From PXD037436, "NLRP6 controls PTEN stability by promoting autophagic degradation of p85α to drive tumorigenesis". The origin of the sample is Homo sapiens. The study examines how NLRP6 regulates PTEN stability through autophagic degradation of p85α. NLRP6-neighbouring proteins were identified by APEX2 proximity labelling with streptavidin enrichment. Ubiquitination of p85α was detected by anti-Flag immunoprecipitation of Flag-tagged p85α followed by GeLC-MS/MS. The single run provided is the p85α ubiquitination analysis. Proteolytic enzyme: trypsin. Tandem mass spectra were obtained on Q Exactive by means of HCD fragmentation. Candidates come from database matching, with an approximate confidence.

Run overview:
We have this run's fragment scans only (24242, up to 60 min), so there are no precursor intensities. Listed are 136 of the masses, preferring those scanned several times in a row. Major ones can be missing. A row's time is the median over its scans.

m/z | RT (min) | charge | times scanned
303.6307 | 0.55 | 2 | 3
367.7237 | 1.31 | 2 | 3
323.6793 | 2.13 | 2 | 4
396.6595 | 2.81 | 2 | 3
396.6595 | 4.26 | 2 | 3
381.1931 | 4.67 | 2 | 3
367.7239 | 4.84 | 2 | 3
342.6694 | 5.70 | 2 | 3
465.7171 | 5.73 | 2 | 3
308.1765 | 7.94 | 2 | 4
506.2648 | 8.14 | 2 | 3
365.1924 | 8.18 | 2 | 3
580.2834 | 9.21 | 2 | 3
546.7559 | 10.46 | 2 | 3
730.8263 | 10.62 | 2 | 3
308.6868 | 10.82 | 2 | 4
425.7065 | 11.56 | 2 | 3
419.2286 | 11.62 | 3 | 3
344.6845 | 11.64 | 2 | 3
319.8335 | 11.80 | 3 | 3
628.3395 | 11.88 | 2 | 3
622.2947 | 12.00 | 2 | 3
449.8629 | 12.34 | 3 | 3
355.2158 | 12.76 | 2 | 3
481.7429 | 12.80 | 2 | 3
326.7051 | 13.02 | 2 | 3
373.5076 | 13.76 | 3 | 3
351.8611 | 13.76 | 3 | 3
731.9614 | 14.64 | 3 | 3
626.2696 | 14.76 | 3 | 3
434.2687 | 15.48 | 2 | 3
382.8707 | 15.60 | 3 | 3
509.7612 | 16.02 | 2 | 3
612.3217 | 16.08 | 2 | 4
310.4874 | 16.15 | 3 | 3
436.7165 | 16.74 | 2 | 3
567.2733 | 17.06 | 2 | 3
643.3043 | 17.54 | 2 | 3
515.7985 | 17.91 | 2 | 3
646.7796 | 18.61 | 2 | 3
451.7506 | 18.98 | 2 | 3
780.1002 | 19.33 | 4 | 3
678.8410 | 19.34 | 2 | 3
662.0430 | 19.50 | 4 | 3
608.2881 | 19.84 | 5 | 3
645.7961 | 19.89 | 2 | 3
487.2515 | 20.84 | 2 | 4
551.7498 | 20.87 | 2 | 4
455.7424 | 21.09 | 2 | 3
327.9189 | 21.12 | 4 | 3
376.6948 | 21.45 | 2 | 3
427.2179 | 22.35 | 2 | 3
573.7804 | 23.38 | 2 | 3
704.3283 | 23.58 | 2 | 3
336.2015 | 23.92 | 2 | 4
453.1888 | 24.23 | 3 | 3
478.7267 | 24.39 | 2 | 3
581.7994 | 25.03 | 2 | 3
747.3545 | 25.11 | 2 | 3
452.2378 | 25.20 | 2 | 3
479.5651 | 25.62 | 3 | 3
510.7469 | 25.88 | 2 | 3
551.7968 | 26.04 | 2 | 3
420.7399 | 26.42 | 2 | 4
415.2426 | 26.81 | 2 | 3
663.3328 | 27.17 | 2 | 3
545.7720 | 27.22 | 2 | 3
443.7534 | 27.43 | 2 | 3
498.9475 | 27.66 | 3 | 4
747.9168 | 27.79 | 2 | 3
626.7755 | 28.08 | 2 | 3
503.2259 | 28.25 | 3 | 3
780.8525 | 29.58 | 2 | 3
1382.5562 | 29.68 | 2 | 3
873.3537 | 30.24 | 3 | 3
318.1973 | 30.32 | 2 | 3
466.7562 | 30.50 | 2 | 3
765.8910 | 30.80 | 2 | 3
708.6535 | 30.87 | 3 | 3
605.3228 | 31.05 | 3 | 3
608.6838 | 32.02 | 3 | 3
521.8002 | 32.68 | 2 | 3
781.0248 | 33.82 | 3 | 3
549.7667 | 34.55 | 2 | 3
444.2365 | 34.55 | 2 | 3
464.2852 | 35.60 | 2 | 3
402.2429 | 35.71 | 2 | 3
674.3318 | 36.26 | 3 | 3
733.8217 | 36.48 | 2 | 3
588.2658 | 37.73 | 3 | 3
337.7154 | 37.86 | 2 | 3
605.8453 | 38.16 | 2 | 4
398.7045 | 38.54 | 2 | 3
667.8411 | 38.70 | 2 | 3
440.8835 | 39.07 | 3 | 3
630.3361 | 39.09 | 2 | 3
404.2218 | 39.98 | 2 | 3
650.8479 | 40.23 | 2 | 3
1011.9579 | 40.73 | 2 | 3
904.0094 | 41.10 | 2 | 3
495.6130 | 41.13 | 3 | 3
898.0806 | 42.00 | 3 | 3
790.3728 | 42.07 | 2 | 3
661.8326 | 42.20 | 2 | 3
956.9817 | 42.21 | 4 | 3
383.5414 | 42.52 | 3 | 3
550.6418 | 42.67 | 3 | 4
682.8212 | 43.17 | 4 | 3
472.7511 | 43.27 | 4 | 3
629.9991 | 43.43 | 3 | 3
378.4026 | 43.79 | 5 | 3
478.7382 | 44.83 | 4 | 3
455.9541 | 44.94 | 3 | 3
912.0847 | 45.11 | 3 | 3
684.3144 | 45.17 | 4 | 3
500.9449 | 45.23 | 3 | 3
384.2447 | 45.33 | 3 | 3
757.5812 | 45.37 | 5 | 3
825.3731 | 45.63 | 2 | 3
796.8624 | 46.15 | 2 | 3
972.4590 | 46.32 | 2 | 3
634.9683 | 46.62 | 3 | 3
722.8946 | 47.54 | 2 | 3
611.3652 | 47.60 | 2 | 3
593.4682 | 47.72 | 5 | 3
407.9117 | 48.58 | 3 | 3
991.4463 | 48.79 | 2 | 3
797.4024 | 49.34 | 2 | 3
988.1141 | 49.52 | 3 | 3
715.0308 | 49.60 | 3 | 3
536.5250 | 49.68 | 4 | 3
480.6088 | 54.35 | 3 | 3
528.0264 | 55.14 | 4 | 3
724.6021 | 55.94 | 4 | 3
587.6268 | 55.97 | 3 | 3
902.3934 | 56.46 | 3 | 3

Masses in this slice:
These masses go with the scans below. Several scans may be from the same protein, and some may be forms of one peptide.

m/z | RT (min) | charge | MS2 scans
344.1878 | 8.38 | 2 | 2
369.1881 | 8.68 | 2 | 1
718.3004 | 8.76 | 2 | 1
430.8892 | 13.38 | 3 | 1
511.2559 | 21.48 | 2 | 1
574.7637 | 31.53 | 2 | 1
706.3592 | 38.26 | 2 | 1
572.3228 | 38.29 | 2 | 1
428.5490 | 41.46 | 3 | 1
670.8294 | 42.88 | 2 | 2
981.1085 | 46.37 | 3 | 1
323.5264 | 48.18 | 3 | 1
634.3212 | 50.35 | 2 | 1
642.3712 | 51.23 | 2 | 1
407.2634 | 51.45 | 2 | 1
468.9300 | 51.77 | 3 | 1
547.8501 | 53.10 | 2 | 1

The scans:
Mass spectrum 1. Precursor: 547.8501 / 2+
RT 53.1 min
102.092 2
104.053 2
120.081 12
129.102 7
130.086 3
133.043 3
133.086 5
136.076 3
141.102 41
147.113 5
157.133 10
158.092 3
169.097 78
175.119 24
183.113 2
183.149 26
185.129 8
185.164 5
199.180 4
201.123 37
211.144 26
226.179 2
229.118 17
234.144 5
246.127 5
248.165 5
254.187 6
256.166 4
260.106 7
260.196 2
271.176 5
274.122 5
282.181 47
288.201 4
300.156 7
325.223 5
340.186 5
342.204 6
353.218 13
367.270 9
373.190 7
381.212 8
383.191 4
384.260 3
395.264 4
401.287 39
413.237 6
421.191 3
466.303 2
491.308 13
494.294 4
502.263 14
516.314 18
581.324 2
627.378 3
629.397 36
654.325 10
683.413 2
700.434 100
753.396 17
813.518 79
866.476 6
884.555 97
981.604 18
Peptide candidates:
* LPAIALDLLR - almost certain
Source protein: Myb-binding protein 1A (MYBBP1A, Q9BQG0)
Marked peaks:
* 175.119 = y1
* 288.201 = y2
* 401.287 = y3
* 516.314 = y4
* 629.397 = y5
* 700.434 = y6
* 813.518 = y7
* 884.555 = y8
* 981.604 = y9
* 491.308 = y9^2
* 211.144 = b2
* 282.181 = b3
* 395.264 = b4
* 466.303 = b5
* 158.092 = y1-NH3
* 271.176 = y2-NH3
* 384.260 = y3-NH3
* 683.413 = y6-NH3
* 342.204 = y6-NH3^2
* 183.149 = a2
* 254.187 = a3
* 367.270 = a4
* 141.102 = internal-PA-CO
* 157.133 = internal-AI-CO
* 169.097 = internal-PA
* 185.129 = internal-AI
* 201.123 = internal-LD-CO
* 229.118 = internal-LD
* 256.166 = internal-AIA
* 300.156 = internal-ALD
* 353.218 = internal-PAIA
* 413.237 = internal-IALD
* 581.324 = internal-PAIALD

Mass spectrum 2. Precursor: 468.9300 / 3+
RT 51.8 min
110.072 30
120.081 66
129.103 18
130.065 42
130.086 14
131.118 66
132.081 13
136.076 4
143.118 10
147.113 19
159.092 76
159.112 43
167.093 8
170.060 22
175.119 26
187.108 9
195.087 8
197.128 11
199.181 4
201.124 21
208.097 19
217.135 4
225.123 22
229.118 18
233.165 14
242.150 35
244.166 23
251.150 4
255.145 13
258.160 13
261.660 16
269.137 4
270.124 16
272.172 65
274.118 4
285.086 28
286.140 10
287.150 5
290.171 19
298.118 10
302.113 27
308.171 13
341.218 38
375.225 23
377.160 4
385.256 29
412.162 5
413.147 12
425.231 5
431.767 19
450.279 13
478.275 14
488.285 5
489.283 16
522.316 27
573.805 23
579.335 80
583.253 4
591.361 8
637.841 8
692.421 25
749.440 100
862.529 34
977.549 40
Peptide candidates:
* LQWDLGLGHLPR - almost certain
Source protein: RRP12-like protein (RRP12, Q5JTH9)
Marked peaks:
* 175.119 = y1
* 272.172 = y2
* 385.256 = y3
* 522.316 = y4
* 261.660 = y4^2
* 579.335 = y5
* 290.171 = y5^2
* 692.421 = y6
* 749.440 = y7
* 375.225 = y7^2
* 862.529 = y8
* 431.767 = y8^2
* 977.549 = y9
* 489.283 = y9^2
* 242.150 = b2
* 255.145 = y2-NH3
* 573.805 = y10-NH3^2
* 637.841 = y11-NH3^2
* 225.123 = b2-NH3
* 167.093 = internal-GH-CO
* 195.087 = internal-GH
* 201.124 = internal-DL-CO
* 229.118 = internal-DL
* 251.150 = internal-HL
* 274.118 = internal-WD-CO
* 286.140 = internal-DLG
* 302.113 = internal-WD
* 308.171 = internal-LGH
* 341.218 = internal-LGLG
* 110.072 = immonium H
* 159.092 = immonium W

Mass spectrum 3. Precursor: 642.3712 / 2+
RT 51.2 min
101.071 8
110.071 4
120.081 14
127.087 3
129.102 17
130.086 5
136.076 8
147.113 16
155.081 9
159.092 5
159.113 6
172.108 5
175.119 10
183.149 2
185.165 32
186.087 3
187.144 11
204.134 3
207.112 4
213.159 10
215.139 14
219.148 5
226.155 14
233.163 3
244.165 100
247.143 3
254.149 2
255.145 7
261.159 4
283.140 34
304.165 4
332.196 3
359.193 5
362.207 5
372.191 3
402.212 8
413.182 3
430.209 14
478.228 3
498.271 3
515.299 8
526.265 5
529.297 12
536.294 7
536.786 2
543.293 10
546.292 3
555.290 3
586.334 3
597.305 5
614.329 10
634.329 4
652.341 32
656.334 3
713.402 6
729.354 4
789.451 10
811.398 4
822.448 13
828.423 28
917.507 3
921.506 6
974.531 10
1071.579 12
Peptide candidates:
* IVPGQFLAVDPK - almost certain
Source protein: Splicing factor 3B subunit 3 (SF3B3, Q15393)
Marked peaks:
* 147.113 = y1
* 244.165 = y2
* 359.193 = y3
* 529.297 = y5
* 789.451 = y7
* 917.507 = y8
* 974.531 = y9
* 1071.579 = y10
* 536.294 = y10^2
* 213.159 = b2
* 129.102 = y1-H2O
* 130.086 = y1-NH3
* 226.155 = y2-H2O
* 185.165 = a2
* 254.149 = internal-VPG
* 283.140 = internal-PGQ
* 332.196 = internal-FLA
* 430.209 = internal-PGQF
* 543.293 = internal-PGQFL
* 614.329 = internal-PGQFLA
* 101.071 = immonium Q
* 120.081 = immonium F

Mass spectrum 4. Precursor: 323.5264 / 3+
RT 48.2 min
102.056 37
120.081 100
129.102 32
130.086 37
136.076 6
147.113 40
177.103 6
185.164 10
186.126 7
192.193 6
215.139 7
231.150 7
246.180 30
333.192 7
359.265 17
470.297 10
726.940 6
Peptide candidates:
* KFGFELVK at M+1 - almost certain
Source protein: RRP12-like protein (RRP12, Q5JTH9)
Marked peaks:
* 147.113 = y1
* 246.180 = y2
* 359.265 = y3
* 333.192 = b3
* 129.102 = y1-H2O
* 130.086 = y1-NH3
* 470.297 = y4-H2O
* 102.056 = immonium E
* 120.081 = immonium F

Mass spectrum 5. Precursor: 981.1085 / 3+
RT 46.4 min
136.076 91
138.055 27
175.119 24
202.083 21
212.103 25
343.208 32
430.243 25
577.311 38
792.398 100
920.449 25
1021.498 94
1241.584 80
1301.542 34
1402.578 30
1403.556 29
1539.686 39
Peptide candidates:
* GGYDGYRPSFSNTPNSGYTQSQFSAPR - highly likely
Source protein: Caprin-1 (CAPRIN1, Q14444)
Marked peaks:
* 175.119 = y1
* 343.208 = y3
* 430.243 = y4
* 577.311 = y5
* 792.398 = y7
* 920.449 = y8
* 1021.498 = y9
* 1241.584 = y11
* 1301.542 = b12
* 1402.578 = b13
* 202.083 = internal-SN
* 212.103 = internal-PN
* 136.076 = immonium Y

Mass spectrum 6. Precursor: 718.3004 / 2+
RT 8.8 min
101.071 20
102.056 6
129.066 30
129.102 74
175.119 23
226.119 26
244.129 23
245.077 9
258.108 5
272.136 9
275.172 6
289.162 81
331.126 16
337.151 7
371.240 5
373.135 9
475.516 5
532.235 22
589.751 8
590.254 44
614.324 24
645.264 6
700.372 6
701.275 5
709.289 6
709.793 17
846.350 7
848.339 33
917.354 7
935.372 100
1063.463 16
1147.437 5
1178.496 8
Peptide candidates:
* GAEDKSEEGEDNR - almost certain
Source protein: Myb-binding protein 1A (MYBBP1A, Q9BQG0)
Marked peaks:
* 175.119 = y1
* 289.162 = y2
* 590.254 = y5
* 848.339 = y7
* 935.372 = y8
* 1063.463 = y9
* 532.235 = y9^2
* 1178.496 = y10
* 589.751 = y10^2
* 129.066 = b2
* 258.108 = b3
* 373.135 = b4
* 846.350 = b8
* 1147.437 = b11
* 272.136 = y2-NH3
* 917.354 = y8-H2O
* 645.264 = y11-H2O^2
* 101.071 = a2
* 709.289 = p-H2O^2
* 709.793 = p-NH3^2
* 244.129 = internal-DK
* 245.077 = internal-ED
* 102.056 = immonium E

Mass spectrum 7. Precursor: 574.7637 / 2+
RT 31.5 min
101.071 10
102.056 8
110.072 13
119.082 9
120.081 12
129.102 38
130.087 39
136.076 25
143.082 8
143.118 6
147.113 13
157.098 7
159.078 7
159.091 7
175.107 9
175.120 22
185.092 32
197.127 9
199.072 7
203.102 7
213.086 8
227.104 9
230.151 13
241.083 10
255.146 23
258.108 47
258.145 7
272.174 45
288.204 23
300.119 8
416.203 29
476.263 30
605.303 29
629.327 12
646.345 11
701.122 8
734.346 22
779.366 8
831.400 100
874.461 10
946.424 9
Peptide candidates:
* TTDPEEGFPR - almost certain
Source protein: Nuclear factor of activated T-cells, cytoplasmic 1 (NFATC1, O95644)
Marked peaks:
* 175.120 = y1
* 272.174 = y2
* 476.263 = y4
* 605.303 = y5
* 734.346 = y6
* 831.400 = y7
* 416.203 = y7^2
* 946.424 = y8
* 203.102 = b2
* 255.146 = y2-NH3
* 185.092 = b2-H2O
* 300.119 = b3-H2O
* 175.107 = a2
* 213.086 = internal-DP
* 227.104 = internal-PE
* 102.056 = immonium E
* 120.081 = immonium F

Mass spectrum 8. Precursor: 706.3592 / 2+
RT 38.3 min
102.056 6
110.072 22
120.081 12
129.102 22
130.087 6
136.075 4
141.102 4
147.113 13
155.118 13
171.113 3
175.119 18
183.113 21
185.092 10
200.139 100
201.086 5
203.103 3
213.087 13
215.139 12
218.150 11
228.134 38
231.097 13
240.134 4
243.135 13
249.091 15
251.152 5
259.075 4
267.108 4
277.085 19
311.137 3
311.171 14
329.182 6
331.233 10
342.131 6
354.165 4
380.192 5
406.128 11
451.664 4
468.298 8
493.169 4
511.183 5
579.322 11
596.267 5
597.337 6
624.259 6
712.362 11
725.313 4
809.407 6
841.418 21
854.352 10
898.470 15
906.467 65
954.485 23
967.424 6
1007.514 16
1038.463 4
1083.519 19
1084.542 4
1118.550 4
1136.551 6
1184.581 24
Peptide candidates:
* NLTELEDEHLAK - almost certain
Source protein: Nuclear valosin-containing protein-like (NVL, O15381)
Marked peaks:
* 147.113 = y1
* 218.150 = y2
* 331.233 = y3
* 468.298 = y4
* 597.337 = y5
* 712.362 = y6
* 841.418 = y7
* 954.485 = y8
* 1083.519 = y9
* 1184.581 = y10
* 228.134 = b2
* 329.182 = b3
* 129.102 = y1-H2O
* 130.087 = y1-NH3
* 579.322 = y5-H2O
* 311.171 = b3-H2O
* 200.139 = a2
* 203.103 = internal-TE-CO
* 213.087 = internal-TE-H2O
* 215.139 = internal-LT
* 231.097 = internal-TE
* 243.135 = internal-EL
* 251.152 = internal-HL
* 267.108 = internal-EH
* 380.192 = internal-EHL
* 102.056 = immonium E
* 110.072 = immonium H
Probably mixed in: M[+15.9949]EETPTEYLQR [z=2] - y1 175.119, b2 277.085, b3 406.128, y7 906.467, y8 1007.514, y9 1136.551

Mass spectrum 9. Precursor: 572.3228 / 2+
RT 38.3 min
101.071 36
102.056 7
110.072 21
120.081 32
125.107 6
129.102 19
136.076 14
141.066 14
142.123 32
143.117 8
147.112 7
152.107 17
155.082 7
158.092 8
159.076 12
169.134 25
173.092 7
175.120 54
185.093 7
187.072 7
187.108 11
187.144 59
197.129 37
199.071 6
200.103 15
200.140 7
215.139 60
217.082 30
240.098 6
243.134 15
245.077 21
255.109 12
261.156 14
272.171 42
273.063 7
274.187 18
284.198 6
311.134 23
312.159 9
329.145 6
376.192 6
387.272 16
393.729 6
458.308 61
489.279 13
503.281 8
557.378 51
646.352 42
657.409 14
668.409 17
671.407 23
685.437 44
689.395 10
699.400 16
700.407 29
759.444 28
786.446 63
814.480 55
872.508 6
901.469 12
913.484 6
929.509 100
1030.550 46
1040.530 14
Peptide candidates:
* LTDEQVALVR - almost certain
Source protein: Ribosome biogenesis protein BOP1 (BOP1, Q14137)
Marked peaks:
* 175.120 = y1
* 274.187 = y2
* 387.272 = y3
* 458.308 = y4
* 557.378 = y5
* 685.437 = y6
* 814.480 = y7
* 929.509 = y8
* 1030.550 = y9
* 215.139 = b2
* 158.092 = y1-NH3
* 668.409 = y6-NH3
* 197.129 = b2-H2O
* 312.159 = b3-H2O
* 187.144 = a2
* 199.071 = internal-TD-H2O
* 217.082 = internal-TD
* 245.077 = internal-DE
* 284.198 = internal-VAL
* 101.071 = immonium Q
* 102.056 = immonium E

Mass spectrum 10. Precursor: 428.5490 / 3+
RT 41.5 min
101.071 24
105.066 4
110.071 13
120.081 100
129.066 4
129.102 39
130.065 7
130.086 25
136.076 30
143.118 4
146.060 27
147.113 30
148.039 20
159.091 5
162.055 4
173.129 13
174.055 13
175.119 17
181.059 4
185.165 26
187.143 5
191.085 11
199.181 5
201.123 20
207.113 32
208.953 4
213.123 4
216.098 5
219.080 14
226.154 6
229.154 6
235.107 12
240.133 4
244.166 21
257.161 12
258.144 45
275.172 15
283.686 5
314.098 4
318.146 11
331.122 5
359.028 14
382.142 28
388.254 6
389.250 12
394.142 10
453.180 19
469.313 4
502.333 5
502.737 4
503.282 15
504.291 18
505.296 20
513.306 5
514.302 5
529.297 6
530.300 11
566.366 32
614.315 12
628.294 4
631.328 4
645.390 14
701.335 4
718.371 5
Peptide candidates:
* SFM[+15.9949]ALSQDIQK - almost certain
Source protein: Caprin-1 (CAPRIN1, Q14444)
Marked peaks:
* 147.113 = y1
* 275.172 = y2
* 388.254 = y3
* 503.282 = y4
* 718.371 = y6
* 235.107 = b2
* 382.142 = b3
* 453.180 = b4
* 129.102 = y1-H2O
* 130.086 = y1-NH3
* 257.161 = y2-H2O
* 258.144 = y2-NH3
* 614.315 = y5-NH3
* 318.146 = b3-CH4SO
* 207.113 = a2
* 331.122 = internal-SQD
* 101.071 = immonium Q
* 120.081 = immonium F

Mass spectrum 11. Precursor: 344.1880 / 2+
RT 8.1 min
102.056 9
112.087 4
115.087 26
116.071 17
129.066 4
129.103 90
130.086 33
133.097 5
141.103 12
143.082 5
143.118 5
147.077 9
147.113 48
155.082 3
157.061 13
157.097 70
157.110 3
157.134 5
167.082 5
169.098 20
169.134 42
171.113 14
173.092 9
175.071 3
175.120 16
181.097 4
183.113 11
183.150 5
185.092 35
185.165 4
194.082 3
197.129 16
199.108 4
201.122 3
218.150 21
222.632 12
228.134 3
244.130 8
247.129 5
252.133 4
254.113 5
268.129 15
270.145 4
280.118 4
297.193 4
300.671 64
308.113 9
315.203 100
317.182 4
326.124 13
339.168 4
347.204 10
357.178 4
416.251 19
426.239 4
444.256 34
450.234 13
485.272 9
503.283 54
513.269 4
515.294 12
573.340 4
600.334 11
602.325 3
Peptide candidates:
* SPSTPAK - almost certain
Source protein: Myb-binding protein 1A (MYBBP1A, Q9BQG0)
Marked peaks:
* 147.113 = y1
* 218.150 = y2
* 315.203 = y3
* 416.251 = y4
* 503.283 = y5
* 600.334 = y6
* 300.671 = y6^2
* 185.092 = b2
* 129.103 = y1-H2O
* 130.086 = y1-NH3
* 201.122 = y2-NH3
* 297.193 = y3-H2O
* 485.272 = y5-H2O
* 167.082 = b2-H2O
* 254.113 = b3-H2O
* 157.097 = a2
* 244.130 = a3
* 141.103 = internal-PA-CO
* 169.098 = internal-PA
* 171.113 = internal-TP-CO
* 181.097 = internal-TP-H2O
* 199.108 = internal-TP
* 252.133 = internal-TPA-H2O
* 270.145 = internal-TPA
* 357.178 = internal-STPA

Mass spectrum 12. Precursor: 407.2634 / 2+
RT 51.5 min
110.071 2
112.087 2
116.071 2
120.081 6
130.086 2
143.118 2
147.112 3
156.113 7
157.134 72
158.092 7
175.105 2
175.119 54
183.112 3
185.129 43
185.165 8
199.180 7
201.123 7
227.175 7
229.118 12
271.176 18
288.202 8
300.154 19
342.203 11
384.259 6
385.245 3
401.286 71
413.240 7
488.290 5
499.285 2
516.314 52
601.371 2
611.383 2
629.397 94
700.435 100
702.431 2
Compared with scan 1, the neutral mass is about 281.17 Da lighter. Recurring here: scan 1's y1, y2, y3, y4, y5 and y6. Moved by the same mass: that scan's b5 to 185.129 (b2 here).
Peptide candidates:
* IALDLLR - almost certain
Source protein: Myb-binding protein 1A (MYBBP1A, Q9BQG0)
Marked peaks:
* 175.119 = y1
* 288.202 = y2
* 401.286 = y3
* 516.314 = y4
* 629.397 = y5
* 700.435 = y6
* 185.129 = b2
* 413.240 = b4
* 158.092 = y1-NH3
* 271.176 = y2-NH3
* 384.259 = y3-NH3
* 499.285 = y4-NH3
* 611.383 = y5-H2O
* 157.134 = a2
* 385.245 = a4
* 199.180 = internal-LL-CO
* 201.123 = internal-LD-CO
* 227.175 = internal-LL
* 229.118 = internal-LD
* 300.154 = internal-ALD
* 342.203 = internal-LDL
* 112.087 = immonium R-NH3

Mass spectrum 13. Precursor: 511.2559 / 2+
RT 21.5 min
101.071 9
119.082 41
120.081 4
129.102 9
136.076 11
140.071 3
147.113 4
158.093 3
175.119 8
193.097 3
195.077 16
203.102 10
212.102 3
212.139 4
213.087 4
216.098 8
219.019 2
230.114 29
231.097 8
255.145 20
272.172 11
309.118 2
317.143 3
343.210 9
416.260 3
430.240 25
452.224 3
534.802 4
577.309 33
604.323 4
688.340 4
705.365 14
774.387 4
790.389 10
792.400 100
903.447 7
Relative to scan 5, the neutral mass is about 1919.81 Da lighter. The peaks in common include scan 5's y1, y3, y4, y5 and y7.
Peptide candidates:
* TQSQFSAPR - almost certain
Source protein: Caprin-1 (CAPRIN1, Q14444)
Marked peaks:
* 175.119 = y1
* 272.172 = y2
* 343.210 = y3
* 430.240 = y4
* 577.309 = y5
* 705.365 = y6
* 792.400 = y7
* 230.114 = b2
* 317.143 = b3
* 158.093 = y1-NH3
* 255.145 = y2-NH3
* 688.340 = y6-NH3
* 774.387 = y7-H2O
* 452.224 = y8-NH3^2
* 212.102 = b2-H2O
* 213.087 = b2-NH3
* 216.098 = internal-QS
* 101.071 = immonium Q
* 120.081 = immonium F

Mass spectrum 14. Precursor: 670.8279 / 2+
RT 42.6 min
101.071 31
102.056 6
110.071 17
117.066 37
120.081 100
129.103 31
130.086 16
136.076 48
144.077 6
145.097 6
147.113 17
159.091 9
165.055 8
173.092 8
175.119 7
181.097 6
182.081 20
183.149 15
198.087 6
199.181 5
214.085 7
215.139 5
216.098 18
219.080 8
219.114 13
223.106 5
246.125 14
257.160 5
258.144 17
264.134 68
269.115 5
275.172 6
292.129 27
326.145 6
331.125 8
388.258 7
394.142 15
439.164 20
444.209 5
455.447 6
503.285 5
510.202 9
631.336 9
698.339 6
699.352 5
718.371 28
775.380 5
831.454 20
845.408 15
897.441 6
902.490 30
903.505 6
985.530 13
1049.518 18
Relative to scan 10, this peptide measures about 57.02 Da heavier. Recurring here: that scan's y1, y2, y3, y4 and y6. Moved by the same mass: that scan's b2 to 292.129, b3 to 439.164, b4 to 510.202.
Peptide candidates:
* [+57.0215]-SFM[+15.9949]ALSQDIQK - more likely than not
Source protein: Caprin-1 (CAPRIN1, Q14444), if the peptide is right
Marked peaks:
* 147.113 = y1
* 275.172 = y2
* 388.258 = y3
* 503.285 = y4
* 631.336 = y5
* 718.371 = y6
* 831.454 = y7
* 902.490 = y8
* 1049.518 = y9
* 292.129 = b2
* 439.164 = b3
* 510.202 = b4
* 129.103 = y1-H2O
* 130.086 = y1-NH3
* 257.160 = y2-H2O
* 258.144 = y2-NH3
* 985.530 = y9-CH4SO
* 117.066 = a1
* 264.134 = a2
* 198.087 = internal-SQ-H2O
* 216.098 = internal-SQ
* 219.080 = internal-M[+15.9949]A
* 331.125 = internal-SQD
* 444.209 = internal-LSQD
* 101.071 = immonium Q
* 120.081 = immonium F

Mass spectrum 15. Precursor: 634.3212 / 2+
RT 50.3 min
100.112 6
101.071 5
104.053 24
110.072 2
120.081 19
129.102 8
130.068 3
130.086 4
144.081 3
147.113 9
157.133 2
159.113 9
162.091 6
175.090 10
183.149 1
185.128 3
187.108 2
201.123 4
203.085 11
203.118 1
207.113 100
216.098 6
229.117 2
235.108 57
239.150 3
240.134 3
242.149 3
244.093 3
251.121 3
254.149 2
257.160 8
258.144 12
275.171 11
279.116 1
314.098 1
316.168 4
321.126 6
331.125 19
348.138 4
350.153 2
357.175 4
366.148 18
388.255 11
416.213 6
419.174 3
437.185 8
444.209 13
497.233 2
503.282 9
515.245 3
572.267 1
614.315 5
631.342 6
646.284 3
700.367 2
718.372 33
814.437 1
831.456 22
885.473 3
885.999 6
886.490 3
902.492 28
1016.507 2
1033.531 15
Compared with scan 10, this peptide measures about 16.00 Da lighter. Shared peaks include that scan's b2, y1, y2, y3, y4 and y6. Moved by the same mass: that scan's b3 to 366.148, b4 to 437.185.
Peptide candidates:
* SFMALSQDIQK - almost certain
Source protein: Caprin-1 (CAPRIN1, Q14444)
Marked peaks:
* 147.113 = y1
* 275.171 = y2
* 388.255 = y3
* 503.282 = y4
* 631.342 = y5
* 718.372 = y6
* 831.456 = y7
* 902.492 = y8
* 1033.531 = y9
* 235.108 = b2
* 366.148 = b3
* 437.185 = b4
* 129.102 = y1-H2O
* 130.086 = y1-NH3
* 257.160 = y2-H2O
* 258.144 = y2-NH3
* 614.315 = y5-NH3
* 700.367 = y6-H2O
* 814.437 = y7-NH3
* 885.473 = y8-NH3
* 1016.507 = y9-NH3
* 348.138 = b3-H2O
* 419.174 = b4-H2O
* 207.113 = a2
* 157.133 = internal-AL-CO
* 175.090 = internal-MA-CO
* 185.128 = internal-AL
* 201.123 = internal-LS
* 203.085 = internal-MA
* 216.098 = internal-SQ
* 229.117 = internal-DI
* 242.149 = internal-IQ
* 244.093 = internal-QD
* 251.121 = internal-FM-CO
* 279.116 = internal-FM
* 316.168 = internal-MAL
* 331.125 = internal-SQD
* 350.153 = internal-FMA
* 357.175 = internal-QDI
* 444.209 = internal-LSQD
* 101.071 = immonium Q
* 104.053 = immonium M
* 120.081 = immonium F

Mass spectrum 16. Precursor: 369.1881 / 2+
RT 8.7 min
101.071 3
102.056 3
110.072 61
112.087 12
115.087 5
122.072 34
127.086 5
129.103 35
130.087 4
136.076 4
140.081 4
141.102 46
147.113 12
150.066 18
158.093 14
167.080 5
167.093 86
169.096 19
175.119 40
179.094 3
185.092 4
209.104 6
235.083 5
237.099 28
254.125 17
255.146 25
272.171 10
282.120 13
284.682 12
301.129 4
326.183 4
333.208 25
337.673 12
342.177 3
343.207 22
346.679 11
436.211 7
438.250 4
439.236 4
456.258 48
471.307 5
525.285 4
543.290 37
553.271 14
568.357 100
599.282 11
Peptide candidates: none found

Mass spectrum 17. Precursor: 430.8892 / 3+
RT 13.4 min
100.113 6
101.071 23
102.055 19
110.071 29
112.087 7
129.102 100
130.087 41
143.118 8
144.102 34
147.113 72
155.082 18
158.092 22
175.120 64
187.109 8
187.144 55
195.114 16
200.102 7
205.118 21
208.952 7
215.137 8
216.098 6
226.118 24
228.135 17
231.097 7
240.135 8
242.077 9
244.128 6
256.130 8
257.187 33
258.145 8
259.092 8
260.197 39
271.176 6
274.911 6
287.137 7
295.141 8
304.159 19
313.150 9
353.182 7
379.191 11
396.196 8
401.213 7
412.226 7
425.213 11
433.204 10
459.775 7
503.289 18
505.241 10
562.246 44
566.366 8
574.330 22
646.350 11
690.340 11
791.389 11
Peptide candidates:
* KEEITKEEER - almost certain
Source protein: RNA-binding protein 26 (RBM26, Q5T8P6)
Marked peaks:
* 175.120 = y1
* 304.159 = y2
* 433.204 = y3
* 562.246 = y4
* 690.340 = y5
* 791.389 = y6
* 396.196 = y6^2
* 258.145 = b2
* 158.092 = y1-NH3
* 287.137 = y2-NH3
* 240.135 = b2-H2O
* 425.213 = p-NH3^3
* 102.055 = immonium E
* 112.087 = immonium R-NH3

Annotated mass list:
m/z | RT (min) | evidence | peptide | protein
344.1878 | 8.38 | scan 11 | SPSTPAK | MYBBP1A
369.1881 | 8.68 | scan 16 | unknown | -
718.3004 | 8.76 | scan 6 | GAEDKSEEGEDNR | MYBBP1A
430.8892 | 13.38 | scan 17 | KEEITKEEER | RBM26
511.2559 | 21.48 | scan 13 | TQSQFSAPR | CAPRIN1
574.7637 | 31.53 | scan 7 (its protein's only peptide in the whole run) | TTDPEEGFPR | NFATC1 (rests on one peptide)
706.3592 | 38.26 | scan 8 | NLTELEDEHLAK | NVL
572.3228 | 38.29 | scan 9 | LTDEQVALVR | BOP1
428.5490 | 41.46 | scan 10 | SFM[+15.9949]ALSQDIQK | CAPRIN1
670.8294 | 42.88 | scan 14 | [+57.0215]-SFM[+15.9949]ALSQDIQK (uncertain) | CAPRIN1, if the peptide is right
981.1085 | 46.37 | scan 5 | GGYDGYRPSFSNTPNSGYTQSQFSAPR | CAPRIN1
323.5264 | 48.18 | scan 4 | KFGFELVK at M+1 | RRP12
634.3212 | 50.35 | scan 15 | SFMALSQDIQK | CAPRIN1
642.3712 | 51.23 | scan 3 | IVPGQFLAVDPK | SF3B3
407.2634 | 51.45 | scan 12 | IALDLLR | MYBBP1A
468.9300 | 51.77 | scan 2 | LQWDLGLGHLPR | RRP12
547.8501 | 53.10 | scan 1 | LPAIALDLLR | MYBBP1A

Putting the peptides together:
- Scans 1, 6, 11 and 12: 4 peptides of Myb-binding protein 1A (MYBBP1A, Q9BQG0). These scans cover residues 264-273, 718-730 and 1241-1247 of its 1328 residues.
- Scans 2 and 4: 2 peptides of RRP12-like protein (RRP12, Q5JTH9). These scans cover residues 404-415 and 1014-1021 of its 1297 residues.
- Scans 5, 10, 13 and 15: 3 peptides of Caprin-1 (CAPRIN1, Q14444). These scans cover residues 115-125 and 634-660 of its 709 residues. Scan 14 may belong here too.